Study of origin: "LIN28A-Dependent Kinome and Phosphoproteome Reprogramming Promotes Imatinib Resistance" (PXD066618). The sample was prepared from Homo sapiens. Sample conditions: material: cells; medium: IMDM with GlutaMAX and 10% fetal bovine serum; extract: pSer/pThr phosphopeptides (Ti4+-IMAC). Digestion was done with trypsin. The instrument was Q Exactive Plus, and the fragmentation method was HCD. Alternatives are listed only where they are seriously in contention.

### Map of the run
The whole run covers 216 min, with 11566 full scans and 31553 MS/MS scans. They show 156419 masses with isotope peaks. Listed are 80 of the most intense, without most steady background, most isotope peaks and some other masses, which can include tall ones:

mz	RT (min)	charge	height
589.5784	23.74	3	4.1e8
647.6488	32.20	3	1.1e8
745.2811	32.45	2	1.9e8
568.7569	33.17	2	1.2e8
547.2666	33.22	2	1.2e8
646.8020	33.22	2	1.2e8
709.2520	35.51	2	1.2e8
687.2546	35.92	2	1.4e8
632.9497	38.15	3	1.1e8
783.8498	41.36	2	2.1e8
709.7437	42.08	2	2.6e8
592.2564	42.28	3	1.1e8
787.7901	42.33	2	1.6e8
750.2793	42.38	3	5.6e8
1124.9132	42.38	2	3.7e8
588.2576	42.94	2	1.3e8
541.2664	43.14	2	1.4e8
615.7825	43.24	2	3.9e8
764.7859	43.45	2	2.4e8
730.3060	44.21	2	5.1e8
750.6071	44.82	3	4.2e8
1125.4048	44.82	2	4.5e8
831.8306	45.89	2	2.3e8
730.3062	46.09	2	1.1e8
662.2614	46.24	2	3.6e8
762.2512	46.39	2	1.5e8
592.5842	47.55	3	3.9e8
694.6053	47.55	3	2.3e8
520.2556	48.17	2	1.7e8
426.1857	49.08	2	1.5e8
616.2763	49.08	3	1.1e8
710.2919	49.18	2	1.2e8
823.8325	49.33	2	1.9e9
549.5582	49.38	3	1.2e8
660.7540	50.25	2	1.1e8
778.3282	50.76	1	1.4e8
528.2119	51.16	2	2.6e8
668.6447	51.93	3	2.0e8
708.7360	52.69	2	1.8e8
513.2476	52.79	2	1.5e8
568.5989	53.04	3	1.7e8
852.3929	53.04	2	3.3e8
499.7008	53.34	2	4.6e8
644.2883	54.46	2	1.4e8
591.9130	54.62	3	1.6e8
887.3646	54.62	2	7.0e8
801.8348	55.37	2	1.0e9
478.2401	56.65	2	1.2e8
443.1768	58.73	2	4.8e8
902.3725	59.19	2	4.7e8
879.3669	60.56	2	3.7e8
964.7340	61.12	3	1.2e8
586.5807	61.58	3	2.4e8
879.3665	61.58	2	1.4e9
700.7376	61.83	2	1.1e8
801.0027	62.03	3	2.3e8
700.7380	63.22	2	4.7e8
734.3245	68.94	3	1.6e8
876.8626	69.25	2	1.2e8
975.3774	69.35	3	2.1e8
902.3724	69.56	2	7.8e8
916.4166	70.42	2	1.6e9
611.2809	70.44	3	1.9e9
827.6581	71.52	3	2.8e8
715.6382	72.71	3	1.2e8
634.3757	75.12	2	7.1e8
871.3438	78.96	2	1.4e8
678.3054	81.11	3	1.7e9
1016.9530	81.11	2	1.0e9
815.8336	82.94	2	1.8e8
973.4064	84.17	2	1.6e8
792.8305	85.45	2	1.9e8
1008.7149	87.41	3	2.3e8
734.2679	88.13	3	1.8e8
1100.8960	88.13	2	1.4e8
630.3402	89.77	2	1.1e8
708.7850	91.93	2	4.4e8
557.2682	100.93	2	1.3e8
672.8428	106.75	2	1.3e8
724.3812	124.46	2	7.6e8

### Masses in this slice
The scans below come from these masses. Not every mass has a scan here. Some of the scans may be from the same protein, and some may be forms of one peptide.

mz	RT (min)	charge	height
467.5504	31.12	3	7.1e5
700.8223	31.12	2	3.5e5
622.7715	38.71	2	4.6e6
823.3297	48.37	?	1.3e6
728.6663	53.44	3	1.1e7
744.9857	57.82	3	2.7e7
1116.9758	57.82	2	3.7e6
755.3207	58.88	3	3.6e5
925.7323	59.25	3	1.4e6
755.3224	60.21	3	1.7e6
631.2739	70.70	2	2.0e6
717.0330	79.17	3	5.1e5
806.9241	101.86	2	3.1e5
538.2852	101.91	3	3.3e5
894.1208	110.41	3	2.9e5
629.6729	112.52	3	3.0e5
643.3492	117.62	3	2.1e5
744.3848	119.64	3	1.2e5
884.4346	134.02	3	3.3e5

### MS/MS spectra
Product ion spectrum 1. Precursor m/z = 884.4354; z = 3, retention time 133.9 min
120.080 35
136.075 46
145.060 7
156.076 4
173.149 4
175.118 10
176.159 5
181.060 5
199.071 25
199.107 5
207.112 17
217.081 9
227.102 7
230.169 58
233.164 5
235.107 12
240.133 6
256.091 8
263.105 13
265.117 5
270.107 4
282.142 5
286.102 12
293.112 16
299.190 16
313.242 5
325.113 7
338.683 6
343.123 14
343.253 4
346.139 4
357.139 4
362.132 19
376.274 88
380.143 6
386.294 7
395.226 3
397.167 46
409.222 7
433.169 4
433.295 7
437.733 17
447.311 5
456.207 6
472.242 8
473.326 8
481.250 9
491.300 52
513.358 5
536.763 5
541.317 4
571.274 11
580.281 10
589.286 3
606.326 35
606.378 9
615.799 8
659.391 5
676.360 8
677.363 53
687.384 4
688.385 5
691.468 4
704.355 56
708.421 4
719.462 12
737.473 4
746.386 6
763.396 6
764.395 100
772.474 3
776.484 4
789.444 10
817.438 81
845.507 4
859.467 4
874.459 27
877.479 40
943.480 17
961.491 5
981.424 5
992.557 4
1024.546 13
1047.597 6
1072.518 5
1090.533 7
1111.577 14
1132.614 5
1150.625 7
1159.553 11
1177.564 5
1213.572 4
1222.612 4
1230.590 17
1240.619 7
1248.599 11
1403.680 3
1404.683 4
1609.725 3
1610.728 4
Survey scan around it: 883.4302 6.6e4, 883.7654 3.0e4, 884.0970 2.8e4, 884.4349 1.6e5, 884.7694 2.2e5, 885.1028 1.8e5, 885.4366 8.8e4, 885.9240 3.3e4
What it could be:
#1 [+229.1629]-S[+79.9663]PPLIGSESAYESFLSADDK[+229.1629] (firm, 99%)
Peak labels:
| m/z | ion |
|---|---|
| 120.080 | immonium F |
| 136.075 | immonium Y |
| 145.060 | internal GS |
| 199.071 | internal SE-H2O |
| 207.112 | internal AY-CO |
| 217.081 | internal SE |
| 230.169 | tag ion |
| 235.107 | internal AY |
| 265.117 | internal YE-CO |
| 293.112 | internal YE |
| 362.132 | internal YES-H2O |
| 376.274 | y1 |
| 380.143 | internal YES |
| 397.167 | b1 |
| 491.300 | y2 |
| 606.326 | y3 |
| 606.378 | b4-H3PO4 |
| 676.360 | a4 |
| 677.363 | y4 |
| 704.355 | b4 |
| 719.462 | b5-H3PO4 |
| 746.386 | y5-H2O |
| 764.395 | y5 |
| 776.484 | b6-H3PO4 |
| 789.444 | a5 |
| 817.438 | b5 |
| 859.467 | y6-H2O |
| 874.459 | b6 |
| 877.479 | y6 |
| 943.480 | b7-H2O |
| 961.491 | b7 |
| 992.557 | b8-H3PO4 |
| 1024.546 | y7 |
| 1072.518 | b8-H2O |
| 1090.533 | b8 |
| 1111.577 | y8 |
| 1150.625 | b10-H3PO4 |
| 1159.553 | b9-H2O |
| 1177.564 | b9 |
| 1222.612 | y9-H2O |
| 1230.590 | b10-H2O |
| 1240.619 | y9 |
| 1248.599 | b10 |
| 1403.680 | y10 |
| 1404.683 | y10 iso1 |
| 1609.725 | b13-H2O |
| 1610.728 | b13-H2O iso1 |

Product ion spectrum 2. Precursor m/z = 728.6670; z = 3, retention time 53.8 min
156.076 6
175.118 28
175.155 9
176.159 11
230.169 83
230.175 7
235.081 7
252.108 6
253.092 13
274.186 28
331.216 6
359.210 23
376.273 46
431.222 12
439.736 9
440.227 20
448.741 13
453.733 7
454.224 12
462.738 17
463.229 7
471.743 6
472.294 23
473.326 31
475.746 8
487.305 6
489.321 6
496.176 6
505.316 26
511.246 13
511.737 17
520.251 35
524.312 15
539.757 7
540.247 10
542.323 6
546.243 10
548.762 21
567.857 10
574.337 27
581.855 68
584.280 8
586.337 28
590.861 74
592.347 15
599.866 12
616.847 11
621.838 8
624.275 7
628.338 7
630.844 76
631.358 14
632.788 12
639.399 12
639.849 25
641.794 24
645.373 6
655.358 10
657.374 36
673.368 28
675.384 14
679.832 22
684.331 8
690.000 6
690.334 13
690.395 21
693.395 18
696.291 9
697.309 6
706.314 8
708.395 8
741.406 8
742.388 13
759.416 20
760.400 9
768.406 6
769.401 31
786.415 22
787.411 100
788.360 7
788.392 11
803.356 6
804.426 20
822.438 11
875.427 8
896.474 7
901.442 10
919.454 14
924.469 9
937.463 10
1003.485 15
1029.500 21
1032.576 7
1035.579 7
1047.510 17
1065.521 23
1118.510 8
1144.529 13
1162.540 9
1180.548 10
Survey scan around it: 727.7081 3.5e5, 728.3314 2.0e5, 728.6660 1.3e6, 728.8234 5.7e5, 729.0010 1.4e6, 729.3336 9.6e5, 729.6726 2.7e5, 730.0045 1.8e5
What it could be:
#1 [+229.1629]-ELNSNHDGADET[+79.9663]SEK[+229.1629] (fair, 70%)
#2 [+229.1629]-ELNSNHDGADETS[+79.9663]EK[+229.1629] (speculative, 25%)
The fragments leave the site open.
Peak labels (first sequence):
| m/z | ion |
|---|---|
| 230.169 | tag ion |
| 331.216 | a1 |
| 359.210 | b1 |
| 376.273 | y1 |
| 453.733 | b6-H2O(2+) |
| 454.224 | b6-NH3(2+) |
| 462.738 | b6(2+) |
| 472.294 | b2 |
| 487.305 | y2-H2O |
| 505.316 | y2 |
| 511.246 | b7-H2O(2+) |
| 511.737 | b7-NH3(2+) |
| 520.251 | b7(2+) |
| 539.757 | b8-H2O(2+) |
| 540.247 | b8-NH3(2+) |
| 548.762 | b8(2+) |
| 574.337 | y3-H2O |
| 584.280 | b9(2+) |
| 586.337 | b3 |
| 592.347 | y3 |
| 632.788 | b10-H2O(2+) |
| 641.794 | b10(2+) |
| 645.373 | a4 |
| 655.358 | b4-H2O |
| 673.368 | b4 |
| 675.384 | y4-H3PO4 |
| 697.309 | b11-H2O(2+) |
| 706.314 | b11(2+) |
| 759.416 | a5 |
| 769.401 | b5-H2O |
| 787.411 | b5 |
| 804.426 | y5-H3PO4 |
| 896.474 | a6 |
| 919.454 | y6-H3PO4 |
| 924.469 | b6 |
| 1047.510 | y8-H3PO4 |
| 1162.540 | y9-H3PO4 |

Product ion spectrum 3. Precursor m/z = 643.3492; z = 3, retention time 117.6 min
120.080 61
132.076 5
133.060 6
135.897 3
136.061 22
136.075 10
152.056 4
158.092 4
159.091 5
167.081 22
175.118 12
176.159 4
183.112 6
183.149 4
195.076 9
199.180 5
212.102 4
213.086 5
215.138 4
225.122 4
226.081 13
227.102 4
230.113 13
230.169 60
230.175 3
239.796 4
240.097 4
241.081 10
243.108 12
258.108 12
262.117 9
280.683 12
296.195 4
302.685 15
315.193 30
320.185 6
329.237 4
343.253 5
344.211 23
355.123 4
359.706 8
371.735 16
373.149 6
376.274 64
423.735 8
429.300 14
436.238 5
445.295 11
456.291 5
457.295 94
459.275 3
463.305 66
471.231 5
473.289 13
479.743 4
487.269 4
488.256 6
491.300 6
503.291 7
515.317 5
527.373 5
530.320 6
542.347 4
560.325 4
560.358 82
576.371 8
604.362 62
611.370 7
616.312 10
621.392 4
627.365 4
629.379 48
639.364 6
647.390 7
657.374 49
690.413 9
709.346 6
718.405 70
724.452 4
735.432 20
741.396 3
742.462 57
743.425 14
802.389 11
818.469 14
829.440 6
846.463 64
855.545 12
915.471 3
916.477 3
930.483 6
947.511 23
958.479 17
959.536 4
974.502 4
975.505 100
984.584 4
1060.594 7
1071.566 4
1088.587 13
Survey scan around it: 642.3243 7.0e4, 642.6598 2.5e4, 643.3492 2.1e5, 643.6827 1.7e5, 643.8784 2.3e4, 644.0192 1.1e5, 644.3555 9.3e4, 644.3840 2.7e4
What it could be:
#1 [+229.1629]-NLFNQELLS[+79.9663]PSK[+229.1629] (firm, 99%)
Peak labels:
| m/z | ion |
|---|---|
| 120.080 | immonium F |
| 230.113 | internal QE-CO |
| 230.169 | tag ion |
| 240.097 | internal QE-H2O |
| 243.108 | internal NQ |
| 258.108 | internal QE |
| 262.117 | internal FN |
| 280.683 | y3(2+) |
| 315.193 | y4-H3PO4(2+) |
| 344.211 | b1 |
| 371.735 | y5-H3PO4(2+) |
| 376.274 | y1 |
| 429.300 | a2 |
| 445.295 | y2-H2O |
| 457.295 | b2 |
| 463.305 | y2 |
| 542.347 | y3-H2O |
| 560.358 | y3 |
| 576.371 | a3 |
| 604.362 | b3 |
| 629.379 | y4-H3PO4 |
| 690.413 | a4 |
| 709.346 | y4-H2O |
| 718.405 | b4 |
| 742.462 | y5-H3PO4 |
| 818.469 | a5 |
| 829.440 | b5-NH3 |
| 846.463 | b5 |
| 855.545 | y6-H3PO4 |
| 947.511 | a6 |
| 958.479 | b6-NH3 |
| 975.505 | b6 |
| 984.584 | y7-H3PO4 |
| 1060.594 | a7 |
| 1071.566 | b7-NH3 |
| 1088.587 | b7 |

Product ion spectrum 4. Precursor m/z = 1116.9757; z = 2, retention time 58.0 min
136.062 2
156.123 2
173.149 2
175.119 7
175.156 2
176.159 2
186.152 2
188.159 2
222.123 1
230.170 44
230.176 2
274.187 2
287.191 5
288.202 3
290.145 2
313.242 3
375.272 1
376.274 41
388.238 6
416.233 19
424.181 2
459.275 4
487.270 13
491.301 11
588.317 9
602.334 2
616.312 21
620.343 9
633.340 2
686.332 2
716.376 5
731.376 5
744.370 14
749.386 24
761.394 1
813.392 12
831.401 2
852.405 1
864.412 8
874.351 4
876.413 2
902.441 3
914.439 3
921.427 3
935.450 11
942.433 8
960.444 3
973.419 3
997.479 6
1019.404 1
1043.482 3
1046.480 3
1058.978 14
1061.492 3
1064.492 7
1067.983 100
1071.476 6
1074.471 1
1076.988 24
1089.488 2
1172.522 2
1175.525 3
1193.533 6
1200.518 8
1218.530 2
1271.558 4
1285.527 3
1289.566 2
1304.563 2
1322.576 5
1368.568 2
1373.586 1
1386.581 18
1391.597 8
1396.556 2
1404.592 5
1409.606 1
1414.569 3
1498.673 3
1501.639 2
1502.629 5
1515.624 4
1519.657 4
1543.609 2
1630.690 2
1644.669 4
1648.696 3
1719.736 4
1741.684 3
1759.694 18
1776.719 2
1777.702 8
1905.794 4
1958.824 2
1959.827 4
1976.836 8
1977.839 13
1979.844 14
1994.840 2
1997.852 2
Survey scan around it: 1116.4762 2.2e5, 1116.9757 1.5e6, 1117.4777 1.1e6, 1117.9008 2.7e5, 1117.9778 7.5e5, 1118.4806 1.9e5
What it could be:
#1 [+229.1629]-GEAEQS[+79.9663]EEEADEEDK[+229.1629] (firm, 99%)
Peak labels:
| m/z | ion |
|---|---|
| 230.170 | tag ion |
| 287.191 | b1 |
| 376.274 | y1 |
| 388.238 | a2 |
| 416.233 | b2 |
| 459.275 | a3 |
| 487.270 | b3 |
| 491.301 | y2 |
| 588.317 | a4 |
| 602.334 | y3-H2O |
| 616.312 | b4 |
| 620.343 | y3 |
| 716.376 | a5 |
| 731.376 | y4-H2O |
| 744.370 | b5 |
| 749.386 | y4 |
| 813.392 | b6-H3PO4 |
| 864.412 | y5 |
| 935.450 | y6 |
| 942.433 | b7-H3PO4 |
| 1046.480 | y7-H2O |
| 1064.492 | y7 |
| 1067.983 | parent-H3PO4(2+) |
| 1071.476 | b8-H3PO4 |
| 1175.525 | y8-H2O |
| 1193.533 | y8 |
| 1200.518 | b9-H3PO4 |
| 1271.558 | b10-H3PO4 |
| 1304.563 | y9-H2O |
| 1322.576 | y9 |
| 1386.581 | b11-H3PO4 |
| 1391.597 | y10-H3PO4 |
| 1515.624 | b12-H3PO4 |
| 1519.657 | y11-H3PO4 |
| 1644.669 | b13-H3PO4 |
| 1648.696 | y12-H3PO4 |
| 1719.736 | y13-H3PO4 |
| 1759.694 | b14-H3PO4 |

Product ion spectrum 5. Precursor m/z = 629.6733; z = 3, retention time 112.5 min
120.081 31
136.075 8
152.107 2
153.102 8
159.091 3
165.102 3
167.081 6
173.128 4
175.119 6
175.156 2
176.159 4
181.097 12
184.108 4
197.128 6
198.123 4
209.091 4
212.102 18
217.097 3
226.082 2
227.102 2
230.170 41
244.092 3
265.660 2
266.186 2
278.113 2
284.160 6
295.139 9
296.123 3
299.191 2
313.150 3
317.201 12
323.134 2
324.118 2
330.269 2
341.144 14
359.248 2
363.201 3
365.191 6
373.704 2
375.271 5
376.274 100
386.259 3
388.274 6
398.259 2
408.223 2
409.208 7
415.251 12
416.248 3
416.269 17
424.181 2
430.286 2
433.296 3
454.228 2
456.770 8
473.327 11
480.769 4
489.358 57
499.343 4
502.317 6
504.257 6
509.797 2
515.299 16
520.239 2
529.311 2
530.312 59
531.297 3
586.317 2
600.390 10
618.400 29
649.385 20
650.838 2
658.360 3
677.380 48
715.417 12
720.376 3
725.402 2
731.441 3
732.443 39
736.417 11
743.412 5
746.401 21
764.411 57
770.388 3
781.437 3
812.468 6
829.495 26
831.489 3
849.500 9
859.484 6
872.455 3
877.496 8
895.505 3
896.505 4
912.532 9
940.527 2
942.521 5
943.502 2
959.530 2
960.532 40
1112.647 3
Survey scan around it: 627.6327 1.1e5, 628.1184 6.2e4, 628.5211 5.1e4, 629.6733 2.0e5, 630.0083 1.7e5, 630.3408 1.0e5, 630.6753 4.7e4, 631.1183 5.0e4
What it could be:
#1 [+229.1629]-SVNFSLT[+79.9663]PNEIK[+229.1629] (firm, 99%)
Peak labels:
| m/z | ion |
|---|---|
| 120.081 | immonium F |
| 184.108 | internal PN-CO |
| 212.102 | internal PN |
| 226.082 | internal NE-H2O |
| 230.170 | tag ion |
| 244.092 | internal NE |
| 317.201 | b1 |
| 323.134 | internal PNE-H2O |
| 341.144 | internal PNE |
| 359.248 | y1-NH3 |
| 376.274 | y1 |
| 388.274 | a2 |
| 398.259 | b2-H2O |
| 415.251 | y5(2+) |
| 416.269 | b2 |
| 454.228 | internal PNEI |
| 456.770 | y6-H3PO4(2+) |
| 489.358 | y2 |
| 502.317 | a3 |
| 530.312 | b3 |
| 600.390 | y3-H2O |
| 618.400 | y3 |
| 649.385 | a4 |
| 677.380 | b4 |
| 715.417 | y4-NH3 |
| 732.443 | y4 |
| 736.417 | a5 |
| 746.401 | b5-H2O |
| 764.411 | b5 |
| 812.468 | y5-NH3 |
| 829.495 | y5 |
| 849.500 | a6 |
| 859.484 | b6-H2O |
| 877.496 | b6 |
| 912.532 | y6-H3PO4 |
| 960.532 | b7-H3PO4 |
| 1112.647 | y8-H3PO4 |

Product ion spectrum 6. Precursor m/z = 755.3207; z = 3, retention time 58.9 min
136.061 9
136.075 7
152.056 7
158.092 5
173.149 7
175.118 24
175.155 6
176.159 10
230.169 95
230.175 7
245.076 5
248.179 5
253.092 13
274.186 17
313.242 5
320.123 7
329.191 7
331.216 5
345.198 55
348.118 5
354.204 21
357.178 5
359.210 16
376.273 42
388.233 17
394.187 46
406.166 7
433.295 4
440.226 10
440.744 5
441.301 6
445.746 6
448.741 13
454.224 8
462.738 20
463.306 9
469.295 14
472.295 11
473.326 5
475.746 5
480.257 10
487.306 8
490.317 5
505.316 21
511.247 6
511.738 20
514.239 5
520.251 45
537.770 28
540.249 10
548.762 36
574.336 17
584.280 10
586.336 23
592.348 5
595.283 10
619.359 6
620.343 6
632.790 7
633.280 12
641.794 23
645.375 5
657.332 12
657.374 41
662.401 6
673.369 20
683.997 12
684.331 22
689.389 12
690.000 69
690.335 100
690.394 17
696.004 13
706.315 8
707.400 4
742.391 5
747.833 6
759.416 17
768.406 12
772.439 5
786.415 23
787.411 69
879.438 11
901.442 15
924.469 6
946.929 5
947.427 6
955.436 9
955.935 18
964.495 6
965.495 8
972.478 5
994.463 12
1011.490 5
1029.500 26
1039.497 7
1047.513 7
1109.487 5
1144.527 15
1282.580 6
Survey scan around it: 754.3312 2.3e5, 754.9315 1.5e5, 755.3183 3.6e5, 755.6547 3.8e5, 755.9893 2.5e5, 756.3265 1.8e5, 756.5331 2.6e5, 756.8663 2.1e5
What it could be:
#1 [+229.1629]-ELNSNHDGADET[+79.9663]S[+79.9663]EK[+229.1629] (firm, 99%)
Peak labels:
| m/z | ion |
|---|---|
| 230.169 | tag ion |
| 331.216 | a1 |
| 359.210 | b1 |
| 376.273 | y1 |
| 454.224 | b6-NH3(2+) |
| 462.738 | b6(2+) |
| 472.295 | b2 |
| 487.306 | y2-H2O |
| 505.316 | y2 |
| 511.247 | b7-H2O(2+) |
| 511.738 | b7-NH3(2+) |
| 520.251 | b7(2+) |
| 540.249 | b8-NH3(2+) |
| 548.762 | b8(2+) |
| 574.336 | y3-H3PO4 |
| 584.280 | b9(2+) |
| 586.336 | b3 |
| 632.790 | b10-H2O(2+) |
| 633.280 | b10-NH3(2+) |
| 641.794 | b10(2+) |
| 645.375 | a4 |
| 673.369 | b4 |
| 706.315 | b11(2+) |
| 747.833 | b12-H3PO4(2+) |
| 759.416 | a5 |
| 787.411 | b5 |
| 924.469 | b6 |
| 1039.497 | b7 |
| 1282.580 | b10 |

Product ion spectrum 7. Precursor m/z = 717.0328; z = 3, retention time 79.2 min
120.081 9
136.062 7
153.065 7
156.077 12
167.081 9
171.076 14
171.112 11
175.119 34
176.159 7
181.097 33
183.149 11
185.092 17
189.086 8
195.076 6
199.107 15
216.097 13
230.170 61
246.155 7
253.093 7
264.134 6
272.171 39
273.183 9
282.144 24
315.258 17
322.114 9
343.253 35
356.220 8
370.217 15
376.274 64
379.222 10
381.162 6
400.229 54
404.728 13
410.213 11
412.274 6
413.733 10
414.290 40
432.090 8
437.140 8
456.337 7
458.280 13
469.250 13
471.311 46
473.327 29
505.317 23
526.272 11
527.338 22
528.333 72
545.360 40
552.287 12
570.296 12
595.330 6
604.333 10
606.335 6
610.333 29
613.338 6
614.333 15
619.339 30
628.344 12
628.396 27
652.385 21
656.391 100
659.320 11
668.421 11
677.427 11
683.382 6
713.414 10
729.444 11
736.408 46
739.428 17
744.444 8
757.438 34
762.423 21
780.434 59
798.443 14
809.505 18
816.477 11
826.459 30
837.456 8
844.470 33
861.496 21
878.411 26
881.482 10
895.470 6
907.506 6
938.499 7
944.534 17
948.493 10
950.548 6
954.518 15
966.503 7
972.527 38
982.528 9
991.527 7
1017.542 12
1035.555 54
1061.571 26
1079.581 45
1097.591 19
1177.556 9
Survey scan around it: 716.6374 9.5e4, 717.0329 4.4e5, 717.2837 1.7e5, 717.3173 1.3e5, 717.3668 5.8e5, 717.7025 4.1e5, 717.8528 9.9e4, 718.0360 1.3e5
What it could be:
#1 [+229.1629]-LAGGQTSQPTTPLTS[+79.9663]PQR (firm, 98%)
Peak labels:
| m/z | ion |
|---|---|
| 175.119 | y1 |
| 230.170 | tag ion |
| 315.258 | a1 |
| 343.253 | b1 |
| 400.229 | y3 |
| 414.290 | b2 |
| 469.250 | y4-H3PO4 |
| 471.311 | b3 |
| 528.333 | b4 |
| 570.296 | y5-H3PO4 |
| 628.396 | a5 |
| 656.391 | b5 |
| 683.382 | y6-H3PO4 |
| 729.444 | a6 |
| 739.428 | b6-H2O |
| 757.438 | b6 |
| 780.434 | y7-H3PO4 |
| 816.477 | a7 |
| 826.459 | b7-H2O |
| 844.470 | b7 |
| 878.411 | y7 |
| 881.482 | y8-H3PO4 |
| 944.534 | a8 |
| 954.518 | b8-H2O |
| 972.527 | b8 |
| 982.528 | y9-H3PO4 |
| 1079.581 | y10-H3PO4 |
| 1177.556 | y10 |

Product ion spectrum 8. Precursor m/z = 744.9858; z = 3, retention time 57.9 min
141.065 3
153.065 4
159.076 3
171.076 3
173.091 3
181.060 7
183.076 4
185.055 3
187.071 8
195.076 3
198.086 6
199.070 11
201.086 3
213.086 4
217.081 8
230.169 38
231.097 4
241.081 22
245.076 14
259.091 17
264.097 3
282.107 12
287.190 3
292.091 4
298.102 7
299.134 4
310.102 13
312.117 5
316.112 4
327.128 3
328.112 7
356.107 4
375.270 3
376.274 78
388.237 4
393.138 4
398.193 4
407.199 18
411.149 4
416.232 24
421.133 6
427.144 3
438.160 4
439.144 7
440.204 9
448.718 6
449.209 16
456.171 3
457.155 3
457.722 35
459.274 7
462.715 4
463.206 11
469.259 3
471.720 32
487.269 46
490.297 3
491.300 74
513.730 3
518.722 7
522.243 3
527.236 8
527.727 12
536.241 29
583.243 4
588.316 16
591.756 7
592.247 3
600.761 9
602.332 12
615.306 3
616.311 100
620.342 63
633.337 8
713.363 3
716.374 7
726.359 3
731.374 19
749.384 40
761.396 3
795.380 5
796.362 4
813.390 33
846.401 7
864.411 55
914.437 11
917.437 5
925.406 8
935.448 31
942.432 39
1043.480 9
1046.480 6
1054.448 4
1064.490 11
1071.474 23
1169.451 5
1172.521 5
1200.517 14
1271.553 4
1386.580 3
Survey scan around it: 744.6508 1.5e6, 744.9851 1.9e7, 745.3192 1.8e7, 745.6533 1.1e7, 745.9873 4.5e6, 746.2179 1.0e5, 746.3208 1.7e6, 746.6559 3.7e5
The same neutral mass as scan 4, in a different charge state and at about the same time. Recurring here: scan 4's b4, y1, y2, y3, y4, y5, y6 and y7.
What it could be:
#1 [+229.1629]-GEAEQS[+79.9663]EEEADEEDK[+229.1629] (firm, 99%)
Peak labels:
| m/z | ion |
|---|---|
| 159.076 | internal AD-CO |
| 173.091 | internal EA-CO |
| 183.076 | internal EA-H2O |
| 187.071 | internal AD |
| 201.086 | internal EA |
| 217.081 | internal DE-CO |
| 230.169 | tag ion |
| 231.097 | internal EE-CO |
| 241.081 | internal EE-H2O |
| 245.076 | internal DE |
| 259.091 | internal EE |
| 287.190 | b1 |
| 298.102 | internal EAD-H2O |
| 316.112 | internal EAD |
| 376.274 | y1 |
| 388.237 | a2 |
| 416.232 | b2 |
| 459.274 | a3 |
| 469.259 | b3-H2O |
| 487.269 | b3 |
| 491.300 | y2 |
| 588.316 | a4 |
| 602.332 | y3-H2O |
| 616.311 | b4 |
| 620.342 | y3 |
| 726.359 | b5-H2O |
| 731.374 | y4-H2O |
| 749.384 | y4 |
| 813.390 | b6-H3PO4 |
| 846.401 | y5-H2O |
| 864.411 | y5 |
| 917.437 | y6-H2O |
| 935.448 | y6 |
| 942.432 | b7-H3PO4 |
| 1046.480 | y7-H2O |
| 1064.490 | y7 |
| 1071.474 | b8-H3PO4 |
| 1169.451 | b8 |
| 1200.517 | b9-H3PO4 |
| 1271.553 | b10-H3PO4 |
| 1386.580 | b11-H3PO4 |

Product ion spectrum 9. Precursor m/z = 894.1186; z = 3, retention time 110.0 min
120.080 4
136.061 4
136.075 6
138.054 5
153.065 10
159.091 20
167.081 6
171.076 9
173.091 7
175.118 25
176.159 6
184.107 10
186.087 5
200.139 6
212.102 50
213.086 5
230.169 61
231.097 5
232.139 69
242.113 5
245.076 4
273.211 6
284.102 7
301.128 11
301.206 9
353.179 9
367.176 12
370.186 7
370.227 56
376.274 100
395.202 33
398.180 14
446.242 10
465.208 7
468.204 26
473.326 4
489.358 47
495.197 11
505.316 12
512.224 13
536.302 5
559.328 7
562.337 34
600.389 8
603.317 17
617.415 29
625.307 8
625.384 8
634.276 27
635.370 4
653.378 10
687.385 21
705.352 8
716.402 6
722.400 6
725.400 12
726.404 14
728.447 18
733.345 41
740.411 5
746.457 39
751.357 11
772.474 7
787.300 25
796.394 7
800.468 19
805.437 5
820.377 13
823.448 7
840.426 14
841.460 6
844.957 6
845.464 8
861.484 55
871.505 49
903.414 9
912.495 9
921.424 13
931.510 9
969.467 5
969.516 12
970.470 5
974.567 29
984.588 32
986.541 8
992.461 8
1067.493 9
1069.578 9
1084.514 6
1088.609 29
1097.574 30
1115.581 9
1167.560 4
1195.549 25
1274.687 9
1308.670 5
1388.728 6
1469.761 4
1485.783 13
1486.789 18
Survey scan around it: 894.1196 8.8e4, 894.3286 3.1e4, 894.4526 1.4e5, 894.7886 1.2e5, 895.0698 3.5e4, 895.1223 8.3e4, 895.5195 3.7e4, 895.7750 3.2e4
What it could be:
#1 [+229.1629]-AS[+79.9663]PSVSTAGQPNWNLDEQLK[+229.1629] (firm, 99%)
Peak labels:
| m/z | ion |
|---|---|
| 159.091 | immonium W |
| 173.091 | internal TA |
| 184.107 | internal PN-CO |
| 186.087 | internal GQ |
| 212.102 | internal PN |
| 230.169 | tag ion |
| 245.076 | internal DE |
| 273.211 | a1 |
| 301.128 | internal NW |
| 301.206 | b1 |
| 370.227 | b2-H3PO4 |
| 376.274 | y1 |
| 398.180 | internal PNW |
| 468.204 | b2 |
| 489.358 | y2 |
| 512.224 | internal PNWN |
| 600.389 | y3-NH3 |
| 617.415 | y3 |
| 625.307 | internal PNWNL |
| 634.276 | b4-H2O |
| 653.378 | b5-H3PO4 |
| 728.447 | y4-H2O |
| 733.345 | b5-H2O |
| 740.411 | b6-H3PO4 |
| 746.457 | y4 |
| 751.357 | b5 |
| 820.377 | b6-H2O |
| 841.460 | b7-H3PO4 |
| 861.484 | y5 |
| 912.495 | b8-H3PO4 |
| 921.424 | b7-H2O |
| 969.516 | b9-H3PO4 |
| 974.567 | y6 |
| 992.461 | b8-H2O |
| 1067.493 | b9 |
| 1088.609 | y7 |
| 1097.574 | b10-H3PO4 |
| 1167.560 | a10 |
| 1195.549 | b10 |
| 1274.687 | y8 |
| 1308.670 | b12-H3PO4 |
| 1388.728 | y9 |
| 1485.783 | y10 |
| 1486.789 | y10 iso1 |

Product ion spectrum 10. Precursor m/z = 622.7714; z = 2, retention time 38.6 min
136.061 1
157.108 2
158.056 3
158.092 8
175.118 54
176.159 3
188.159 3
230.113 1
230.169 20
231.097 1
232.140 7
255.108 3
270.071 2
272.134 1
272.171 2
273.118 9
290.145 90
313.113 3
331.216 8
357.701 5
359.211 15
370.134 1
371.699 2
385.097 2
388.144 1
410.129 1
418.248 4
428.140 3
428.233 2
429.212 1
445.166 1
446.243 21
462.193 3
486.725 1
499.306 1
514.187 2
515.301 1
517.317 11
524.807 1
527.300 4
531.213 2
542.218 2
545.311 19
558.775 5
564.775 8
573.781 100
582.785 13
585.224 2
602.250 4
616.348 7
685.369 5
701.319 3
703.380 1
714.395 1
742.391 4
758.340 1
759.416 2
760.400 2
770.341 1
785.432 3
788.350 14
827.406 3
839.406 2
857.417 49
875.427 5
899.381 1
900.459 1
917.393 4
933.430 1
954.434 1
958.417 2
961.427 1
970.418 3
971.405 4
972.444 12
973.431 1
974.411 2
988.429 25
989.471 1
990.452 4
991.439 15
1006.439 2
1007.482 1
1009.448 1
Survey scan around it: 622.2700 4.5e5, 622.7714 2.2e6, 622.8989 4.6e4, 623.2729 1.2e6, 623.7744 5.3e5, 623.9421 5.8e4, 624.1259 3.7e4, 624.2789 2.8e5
What it could be:
#1 [+229.1629]-ESVAS[+79.9663]GDDR (firm, 99%)
Peak labels:
| m/z | ion |
|---|---|
| 157.108 | y1-H2O |
| 158.092 | y1-NH3 |
| 175.118 | y1 |
| 230.169 | tag ion |
| 272.134 | y2-H2O |
| 273.118 | y2-NH3 |
| 290.145 | y2 |
| 331.216 | a1 |
| 359.211 | b1 |
| 388.144 | y3-NH3 |
| 418.248 | a2 |
| 428.233 | b2-H2O |
| 445.166 | y4-NH3 |
| 446.243 | b2 |
| 462.193 | y4 |
| 517.317 | a3 |
| 527.300 | b3-H2O |
| 531.213 | y5-H3PO4 |
| 545.311 | b3 |
| 573.781 | parent-H3PO4(2+) |
| 602.250 | y6-H3PO4 |
| 616.348 | b4 |
| 685.369 | b5-H3PO4 |
| 701.319 | y7-H3PO4 |
| 742.391 | b6-H3PO4 |
| 788.350 | y8-H3PO4 |
| 857.417 | b7-H3PO4 |
| 972.444 | b8-H3PO4 |

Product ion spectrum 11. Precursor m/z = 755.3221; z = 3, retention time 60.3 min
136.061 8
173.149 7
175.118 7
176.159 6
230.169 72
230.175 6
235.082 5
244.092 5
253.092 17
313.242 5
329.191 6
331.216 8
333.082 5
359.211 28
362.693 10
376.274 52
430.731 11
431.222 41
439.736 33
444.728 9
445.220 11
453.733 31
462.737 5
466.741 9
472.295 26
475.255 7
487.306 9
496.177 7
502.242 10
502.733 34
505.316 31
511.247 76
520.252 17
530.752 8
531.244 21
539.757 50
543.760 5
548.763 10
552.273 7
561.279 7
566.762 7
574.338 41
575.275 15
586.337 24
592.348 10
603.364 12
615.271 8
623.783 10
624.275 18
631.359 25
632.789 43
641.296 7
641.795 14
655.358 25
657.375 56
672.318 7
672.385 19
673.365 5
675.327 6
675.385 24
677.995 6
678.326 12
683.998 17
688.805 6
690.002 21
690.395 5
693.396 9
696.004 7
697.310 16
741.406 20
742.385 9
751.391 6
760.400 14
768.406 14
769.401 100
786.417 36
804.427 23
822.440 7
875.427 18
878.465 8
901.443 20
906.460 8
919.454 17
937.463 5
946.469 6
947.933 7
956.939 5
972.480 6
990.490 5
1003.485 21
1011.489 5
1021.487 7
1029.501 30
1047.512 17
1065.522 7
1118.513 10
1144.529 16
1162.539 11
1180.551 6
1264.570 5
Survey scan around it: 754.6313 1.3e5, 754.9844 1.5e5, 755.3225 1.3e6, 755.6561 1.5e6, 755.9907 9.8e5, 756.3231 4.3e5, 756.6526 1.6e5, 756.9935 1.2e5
The same precursor as scan 6. A modification may sit on another residue here, which would move the fragments between the two sites. Shared peaks include that scan's b1, b2, b3, y1 and y2.
What it could be:
#1 [+229.1629]-ELNS[+79.9663]NHDGADETS[+79.9663]EK[+229.1629] (fair, 80%)
#2 [+229.1629]-ELNS[+79.9663]NHDGADET[+79.9663]SEK[+229.1629] (speculative, 15%)
The fragments leave the site open.
Peak labels (first sequence):
| m/z | ion |
|---|---|
| 230.169 | tag ion |
| 244.092 | internal DGA |
| 253.092 | internal HD |
| 331.216 | a1 |
| 359.211 | b1 |
| 376.274 | y1 |
| 453.733 | b6-H3PO4(2+) |
| 472.295 | b2 |
| 487.306 | y2-H2O |
| 505.316 | y2 |
| 511.247 | b7-H3PO4(2+) |
| 539.757 | b8-H3PO4(2+) |
| 574.338 | y3-H3PO4 |
| 575.275 | b9-H3PO4(2+) |
| 586.337 | b3 |
| 632.789 | b10-H3PO4(2+) |
| 655.358 | b4-H3PO4 |
| 672.318 | y3 |
| 675.385 | y4-H3PO4 |
| 697.310 | b11-H3PO4(2+) |
| 769.401 | b5-H3PO4 |
| 804.427 | y5-H3PO4 |
| 906.460 | b6-H3PO4 |
| 919.454 | y6-H3PO4 |
| 990.490 | y7-H3PO4 |
| 1021.487 | b7-H3PO4 |
| 1047.512 | y8-H3PO4 |
| 1162.539 | y9-H3PO4 |
| 1264.570 | b10-H3PO4 |

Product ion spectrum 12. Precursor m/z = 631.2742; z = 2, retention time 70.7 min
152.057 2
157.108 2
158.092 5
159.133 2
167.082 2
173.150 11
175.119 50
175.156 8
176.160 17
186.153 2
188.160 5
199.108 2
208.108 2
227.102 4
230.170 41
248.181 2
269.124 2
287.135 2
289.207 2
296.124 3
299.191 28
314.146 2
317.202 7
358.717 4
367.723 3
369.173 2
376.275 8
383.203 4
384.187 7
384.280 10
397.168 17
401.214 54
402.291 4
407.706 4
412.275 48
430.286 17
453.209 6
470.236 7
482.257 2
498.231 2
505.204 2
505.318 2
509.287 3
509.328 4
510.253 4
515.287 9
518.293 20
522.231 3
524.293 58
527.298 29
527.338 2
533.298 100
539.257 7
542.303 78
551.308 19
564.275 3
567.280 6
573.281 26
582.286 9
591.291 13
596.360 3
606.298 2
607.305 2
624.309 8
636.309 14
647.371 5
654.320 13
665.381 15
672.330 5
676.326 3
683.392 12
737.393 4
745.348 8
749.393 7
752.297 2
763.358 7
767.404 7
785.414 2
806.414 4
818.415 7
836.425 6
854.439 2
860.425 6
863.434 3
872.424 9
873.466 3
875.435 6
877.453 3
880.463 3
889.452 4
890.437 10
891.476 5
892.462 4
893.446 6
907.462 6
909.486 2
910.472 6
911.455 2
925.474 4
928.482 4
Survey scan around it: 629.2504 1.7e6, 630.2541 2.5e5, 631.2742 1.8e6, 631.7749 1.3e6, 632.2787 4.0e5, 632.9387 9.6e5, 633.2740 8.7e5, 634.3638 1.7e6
What it could be:
#1 [+229.1629]-S[+79.9663]LPSS[+79.9663]PER (firm, 99%)
Peak labels:
| m/z | ion |
|---|---|
| 157.108 | y1-H2O |
| 158.092 | y1-NH3 |
| 175.119 | y1 |
| 230.170 | tag ion |
| 287.135 | y2-NH3 |
| 369.173 | a1 |
| 383.203 | y3-H2O |
| 384.187 | y3-NH3 |
| 397.168 | b1 |
| 401.214 | y3 |
| 412.275 | b2-H3PO4 |
| 470.236 | y4-H3PO4 |
| 482.257 | a2 |
| 509.328 | b3-H3PO4 |
| 510.253 | b2 |
| 582.286 | parent-H3PO4(2+) |
| 596.360 | b4-H3PO4 |
| 607.305 | b3 |
| 654.320 | y6-H3PO4 |
| 676.326 | b4-H2O |
| 752.297 | y6 |
| 763.358 | b5-H3PO4 |
| 767.404 | y7-H3PO4 |

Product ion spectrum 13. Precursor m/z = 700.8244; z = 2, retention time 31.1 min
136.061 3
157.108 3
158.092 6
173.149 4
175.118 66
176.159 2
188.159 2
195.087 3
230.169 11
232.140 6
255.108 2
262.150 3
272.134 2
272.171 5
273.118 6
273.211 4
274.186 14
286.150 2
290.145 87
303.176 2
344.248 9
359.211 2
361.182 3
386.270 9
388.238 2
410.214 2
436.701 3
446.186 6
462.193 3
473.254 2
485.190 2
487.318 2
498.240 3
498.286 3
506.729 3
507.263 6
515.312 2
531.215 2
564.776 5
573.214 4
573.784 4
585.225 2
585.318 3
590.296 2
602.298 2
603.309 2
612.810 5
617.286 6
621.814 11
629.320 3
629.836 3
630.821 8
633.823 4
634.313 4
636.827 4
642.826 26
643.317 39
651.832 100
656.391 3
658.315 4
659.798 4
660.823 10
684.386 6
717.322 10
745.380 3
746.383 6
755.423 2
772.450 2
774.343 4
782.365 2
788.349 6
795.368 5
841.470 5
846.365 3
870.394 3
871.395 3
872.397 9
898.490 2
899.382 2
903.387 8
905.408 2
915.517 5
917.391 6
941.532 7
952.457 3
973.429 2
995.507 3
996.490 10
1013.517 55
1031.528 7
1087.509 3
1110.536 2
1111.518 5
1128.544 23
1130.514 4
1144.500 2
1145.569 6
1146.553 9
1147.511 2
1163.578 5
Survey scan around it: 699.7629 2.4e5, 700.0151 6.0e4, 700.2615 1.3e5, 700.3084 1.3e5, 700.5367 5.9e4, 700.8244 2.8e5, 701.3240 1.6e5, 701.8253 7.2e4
Against scan 10, this peptide measures about 156.11 Da heavier. Shared peaks include that scan's y1, y2 and y4. Moved by the same mass: that scan's b1 to 515.312 (b2 here), b4 to 772.450 (b5 here).
What it could be:
#1 [+229.1629]-RESVAS[+79.9663]GDDR (firm, 99%)
Peak labels:
| m/z | ion |
|---|---|
| 157.108 | y1-H2O |
| 158.092 | y1-NH3 |
| 175.118 | y1 |
| 230.169 | tag ion |
| 272.134 | y2-H2O |
| 273.118 | y2-NH3 |
| 290.145 | y2 |
| 386.270 | b1 |
| 462.193 | y4 |
| 487.318 | a2 |
| 498.286 | b2-NH3 |
| 507.263 | b8-H3PO4(2+) |
| 515.312 | b2 |
| 531.215 | y5-H3PO4 |
| 564.776 | b9-H3PO4(2+) |
| 585.318 | b3-NH3 |
| 651.832 | parent-H3PO4(2+) |
| 684.386 | b4-NH3 |
| 755.423 | b5-NH3 |
| 772.450 | b5 |
| 788.349 | y8-H3PO4 |
| 841.470 | b6-H3PO4 |
| 898.490 | b7-H3PO4 |
| 917.391 | y9-H3PO4 |
| 1013.517 | b8-H3PO4 |
| 1128.544 | b9-H3PO4 |

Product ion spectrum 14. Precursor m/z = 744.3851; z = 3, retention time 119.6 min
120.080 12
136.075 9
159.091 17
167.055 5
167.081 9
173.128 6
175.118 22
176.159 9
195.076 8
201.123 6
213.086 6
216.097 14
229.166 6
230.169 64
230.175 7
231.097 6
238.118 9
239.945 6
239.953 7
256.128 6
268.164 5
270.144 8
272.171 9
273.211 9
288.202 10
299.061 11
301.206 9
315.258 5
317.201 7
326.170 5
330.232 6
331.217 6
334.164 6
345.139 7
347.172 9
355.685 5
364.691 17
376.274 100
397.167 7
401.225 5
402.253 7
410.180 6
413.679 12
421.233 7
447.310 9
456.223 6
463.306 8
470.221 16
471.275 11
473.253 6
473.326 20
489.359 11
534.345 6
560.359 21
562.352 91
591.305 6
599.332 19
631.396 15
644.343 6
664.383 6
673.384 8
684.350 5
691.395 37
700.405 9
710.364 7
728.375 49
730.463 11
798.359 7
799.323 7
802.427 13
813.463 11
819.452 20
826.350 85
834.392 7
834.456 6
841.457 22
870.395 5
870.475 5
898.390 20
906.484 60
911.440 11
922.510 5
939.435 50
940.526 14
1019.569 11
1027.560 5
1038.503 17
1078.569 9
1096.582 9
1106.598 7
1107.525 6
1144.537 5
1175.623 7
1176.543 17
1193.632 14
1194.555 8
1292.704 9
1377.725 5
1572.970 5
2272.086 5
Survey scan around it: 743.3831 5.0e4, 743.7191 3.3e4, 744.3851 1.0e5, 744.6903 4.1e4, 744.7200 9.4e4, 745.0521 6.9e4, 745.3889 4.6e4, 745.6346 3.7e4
What it could be:
#1 [+229.1629]-ATS[+79.9663]QEIVSSISQEWK[+229.1629] (firm, 98%)
Peak labels:
| m/z | ion |
|---|---|
| 159.091 | immonium W |
| 173.128 | internal SI-CO |
| 201.123 | internal SI |
| 216.097 | internal SQ |
| 230.169 | tag ion |
| 273.211 | a1 |
| 301.206 | b1 |
| 345.139 | internal SQE |
| 376.274 | y1 |
| 401.225 | y4-H2O(2+) |
| 402.253 | b2 |
| 471.275 | b3-H3PO4 |
| 562.352 | y2 |
| 599.332 | b4-H3PO4 |
| 673.384 | y3-H2O |
| 691.395 | y3 |
| 728.375 | b5-H3PO4 |
| 798.359 | a5 |
| 802.427 | y4-NH3 |
| 819.452 | y4 |
| 826.350 | b5 |
| 841.457 | b6-H3PO4 |
| 906.484 | y5 |
| 911.440 | a6 |
| 939.435 | b6 |
| 940.526 | b7-H3PO4 |
| 1019.569 | y6 |
| 1027.560 | b8-H3PO4 |
| 1038.503 | b7 |
| 1106.598 | y7 |
| 1107.525 | b8-H2O |
| 1175.623 | y8-H2O |
| 1193.632 | y8 |
| 1194.555 | b9-H2O |
| 1292.704 | y9 |

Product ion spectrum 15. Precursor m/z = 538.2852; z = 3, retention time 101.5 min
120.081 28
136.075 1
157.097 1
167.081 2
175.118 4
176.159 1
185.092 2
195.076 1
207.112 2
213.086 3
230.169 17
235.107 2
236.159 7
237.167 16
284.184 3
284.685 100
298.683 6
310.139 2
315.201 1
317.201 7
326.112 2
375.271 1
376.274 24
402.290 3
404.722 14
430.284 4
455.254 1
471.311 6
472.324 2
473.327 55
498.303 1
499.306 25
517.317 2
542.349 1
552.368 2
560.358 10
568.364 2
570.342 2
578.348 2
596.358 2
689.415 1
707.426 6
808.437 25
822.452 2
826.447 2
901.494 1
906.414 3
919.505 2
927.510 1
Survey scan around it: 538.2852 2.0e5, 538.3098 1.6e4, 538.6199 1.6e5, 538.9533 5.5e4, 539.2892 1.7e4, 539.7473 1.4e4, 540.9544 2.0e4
What it could be:
#1 [+229.1629]-SIS[+79.9663]PPDFSPK[+229.1629] (firm, 99%)
Peak labels:
| m/z | ion |
|---|---|
| 120.081 | immonium F |
| 157.097 | internal SP-CO |
| 167.081 | internal SP-H2O |
| 185.092 | internal SP |
| 207.112 | internal FS-CO |
| 213.086 | internal PD |
| 230.169 | tag ion |
| 235.107 | internal FS |
| 237.167 | y2(2+) |
| 310.139 | internal PPD |
| 317.201 | b1 |
| 376.274 | y1 |
| 402.290 | a2 |
| 430.284 | b2 |
| 473.327 | y2 |
| 499.306 | b3-H3PO4 |
| 542.349 | y3-H2O |
| 560.358 | y3 |
| 596.358 | b4-H3PO4 |
| 689.415 | y4-H2O |
| 707.426 | y4 |
| 808.437 | b6-H3PO4 |
| 822.452 | y5 |
| 901.494 | y6-H2O |
| 906.414 | b6 |
| 919.505 | y6 |

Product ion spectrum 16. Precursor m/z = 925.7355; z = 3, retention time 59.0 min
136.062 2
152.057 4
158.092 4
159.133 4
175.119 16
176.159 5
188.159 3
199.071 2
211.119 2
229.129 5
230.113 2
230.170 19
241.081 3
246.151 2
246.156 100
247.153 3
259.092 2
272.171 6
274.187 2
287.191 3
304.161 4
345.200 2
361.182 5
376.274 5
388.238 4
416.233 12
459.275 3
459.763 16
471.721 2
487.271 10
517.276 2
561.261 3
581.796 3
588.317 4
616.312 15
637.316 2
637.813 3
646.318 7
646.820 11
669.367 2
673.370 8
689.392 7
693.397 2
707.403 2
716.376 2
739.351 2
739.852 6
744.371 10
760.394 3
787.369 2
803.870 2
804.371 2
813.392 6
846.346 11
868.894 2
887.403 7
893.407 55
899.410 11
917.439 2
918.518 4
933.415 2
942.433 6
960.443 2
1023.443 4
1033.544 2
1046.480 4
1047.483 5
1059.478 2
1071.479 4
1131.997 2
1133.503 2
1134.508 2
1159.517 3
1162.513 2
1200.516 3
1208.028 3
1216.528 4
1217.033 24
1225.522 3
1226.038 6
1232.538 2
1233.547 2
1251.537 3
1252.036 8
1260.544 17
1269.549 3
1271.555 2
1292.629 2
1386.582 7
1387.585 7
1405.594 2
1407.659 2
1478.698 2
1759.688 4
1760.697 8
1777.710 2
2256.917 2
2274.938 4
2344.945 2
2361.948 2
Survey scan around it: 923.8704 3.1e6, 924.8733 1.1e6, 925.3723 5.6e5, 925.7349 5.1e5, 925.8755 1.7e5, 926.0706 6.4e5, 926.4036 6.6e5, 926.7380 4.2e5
Compared with scan 4, the neutral mass is about 542.25 Da heavier. Recurring here: scan 4's b1, b2, b3, b4 and b5. Moved by the same mass: that scan's y1 to 918.518 (y6 here), y2 to 1033.544 (y7 here).
What it could be:
#1 [+229.1629]-GEAEQS[+79.9663]EEEADEEDK[+229.1629]AEDAR (firm, 99%)
Peak labels:
| m/z | ion |
|---|---|
| 158.092 | y1-NH3 |
| 175.119 | y1 |
| 229.129 | y2-NH3 |
| 230.170 | tag ion |
| 241.081 | internal EE-H2O |
| 246.156 | y2 |
| 259.092 | internal EE |
| 287.191 | b1 |
| 361.182 | y3 |
| 388.238 | a2 |
| 416.233 | b2 |
| 459.275 | a3 |
| 459.763 | y6(2+) |
| 487.271 | b3 |
| 517.276 | y7(2+) |
| 561.261 | y5 |
| 581.796 | y8(2+) |
| 588.317 | a4 |
| 616.312 | b4 |
| 637.316 | y9-H2O(2+) |
| 646.318 | y9(2+) |
| 646.820 | y9(2+) iso1 |
| 673.370 | internal EDK[+229.1629]A |
| 716.376 | a5 |
| 739.351 | y11(2+) |
| 744.371 | b5 |
| 803.870 | y12(2+) |
| 804.371 | y12(2+) iso1 |
| 813.392 | b6-H3PO4 |
| 918.518 | y6 |
| 942.433 | b7-H3PO4 |
| 1033.544 | y7 |
| 1071.479 | b8-H3PO4 |
| 1200.516 | b9-H3PO4 |
| 1216.528 | b18-H3PO4(2+) |
| 1271.555 | b10-H3PO4 |
| 1386.582 | b11-H3PO4 |
| 1387.585 | b11-H3PO4 iso1 |
| 1759.688 | b14-H3PO4 |
| 1760.697 | b14-H3PO4 iso1 |

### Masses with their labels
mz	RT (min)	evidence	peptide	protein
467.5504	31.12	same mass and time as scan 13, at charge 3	[+229.1629]-RESVAS[+79.9663]GDDR	MAP1B
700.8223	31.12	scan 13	[+229.1629]-RESVAS[+79.9663]GDDR	MAP1B
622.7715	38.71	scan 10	[+229.1629]-ESVAS[+79.9663]GDDR	MAP1B
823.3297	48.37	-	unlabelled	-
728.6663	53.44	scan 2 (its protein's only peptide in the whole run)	[+229.1629]-ELNSNHDGADET[+79.9663]SEK[+229.1629] (site uncertain)	SET (rests on one peptide)
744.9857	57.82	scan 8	[+229.1629]-GEAEQS[+79.9663]EEEADEEDK[+229.1629]	MAP1B
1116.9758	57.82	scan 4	[+229.1629]-GEAEQS[+79.9663]EEEADEEDK[+229.1629]	MAP1B
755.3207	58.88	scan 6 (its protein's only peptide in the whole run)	[+229.1629]-ELNSNHDGADET[+79.9663]S[+79.9663]EK[+229.1629]	SET (rests on one peptide)
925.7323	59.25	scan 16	[+229.1629]-GEAEQS[+79.9663]EEEADEEDK[+229.1629]AEDAR	MAP1B
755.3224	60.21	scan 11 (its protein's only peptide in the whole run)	[+229.1629]-ELNS[+79.9663]NHDGADETS[+79.9663]EK[+229.1629] (site uncertain)	SET (rests on one peptide)
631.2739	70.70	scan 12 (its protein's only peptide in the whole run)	[+229.1629]-S[+79.9663]LPSS[+79.9663]PER	PPP1R3D (rests on one peptide)
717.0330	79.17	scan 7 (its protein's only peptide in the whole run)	[+229.1629]-LAGGQTSQPTTPLTS[+79.9663]PQR	UBE4B (rests on one peptide)
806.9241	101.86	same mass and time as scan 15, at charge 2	[+229.1629]-SIS[+79.9663]PPDFSPK[+229.1629]	MAP1B
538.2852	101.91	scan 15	[+229.1629]-SIS[+79.9663]PPDFSPK[+229.1629]	MAP1B
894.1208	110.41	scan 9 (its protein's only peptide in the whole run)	[+229.1629]-AS[+79.9663]PSVSTAGQPNWNLDEQLK[+229.1629]	ARID3B (rests on one peptide)
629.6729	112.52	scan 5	[+229.1629]-SVNFSLT[+79.9663]PNEIK[+229.1629]	MAP1B
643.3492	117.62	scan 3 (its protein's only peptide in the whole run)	[+229.1629]-NLFNQELLS[+79.9663]PSK[+229.1629]	TICRR (rests on one peptide)
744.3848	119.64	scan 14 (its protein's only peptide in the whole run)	[+229.1629]-ATS[+79.9663]QEIVSSISQEWK[+229.1629]	PIP5K1B (rests on one peptide)
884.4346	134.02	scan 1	[+229.1629]-S[+79.9663]PPLIGSESAYESFLSADDK[+229.1629]	MAP1B

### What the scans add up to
- Scans 1, 4, 5, 8, 10, 13, 15 and 16: 7 peptides of Microtubule-associated protein 1B (MAP1B, P46821). These scans cover residues 990-999, 1011-1030, 1276-1287, 1400-1419 and 1618-1627 of its 2468 residues.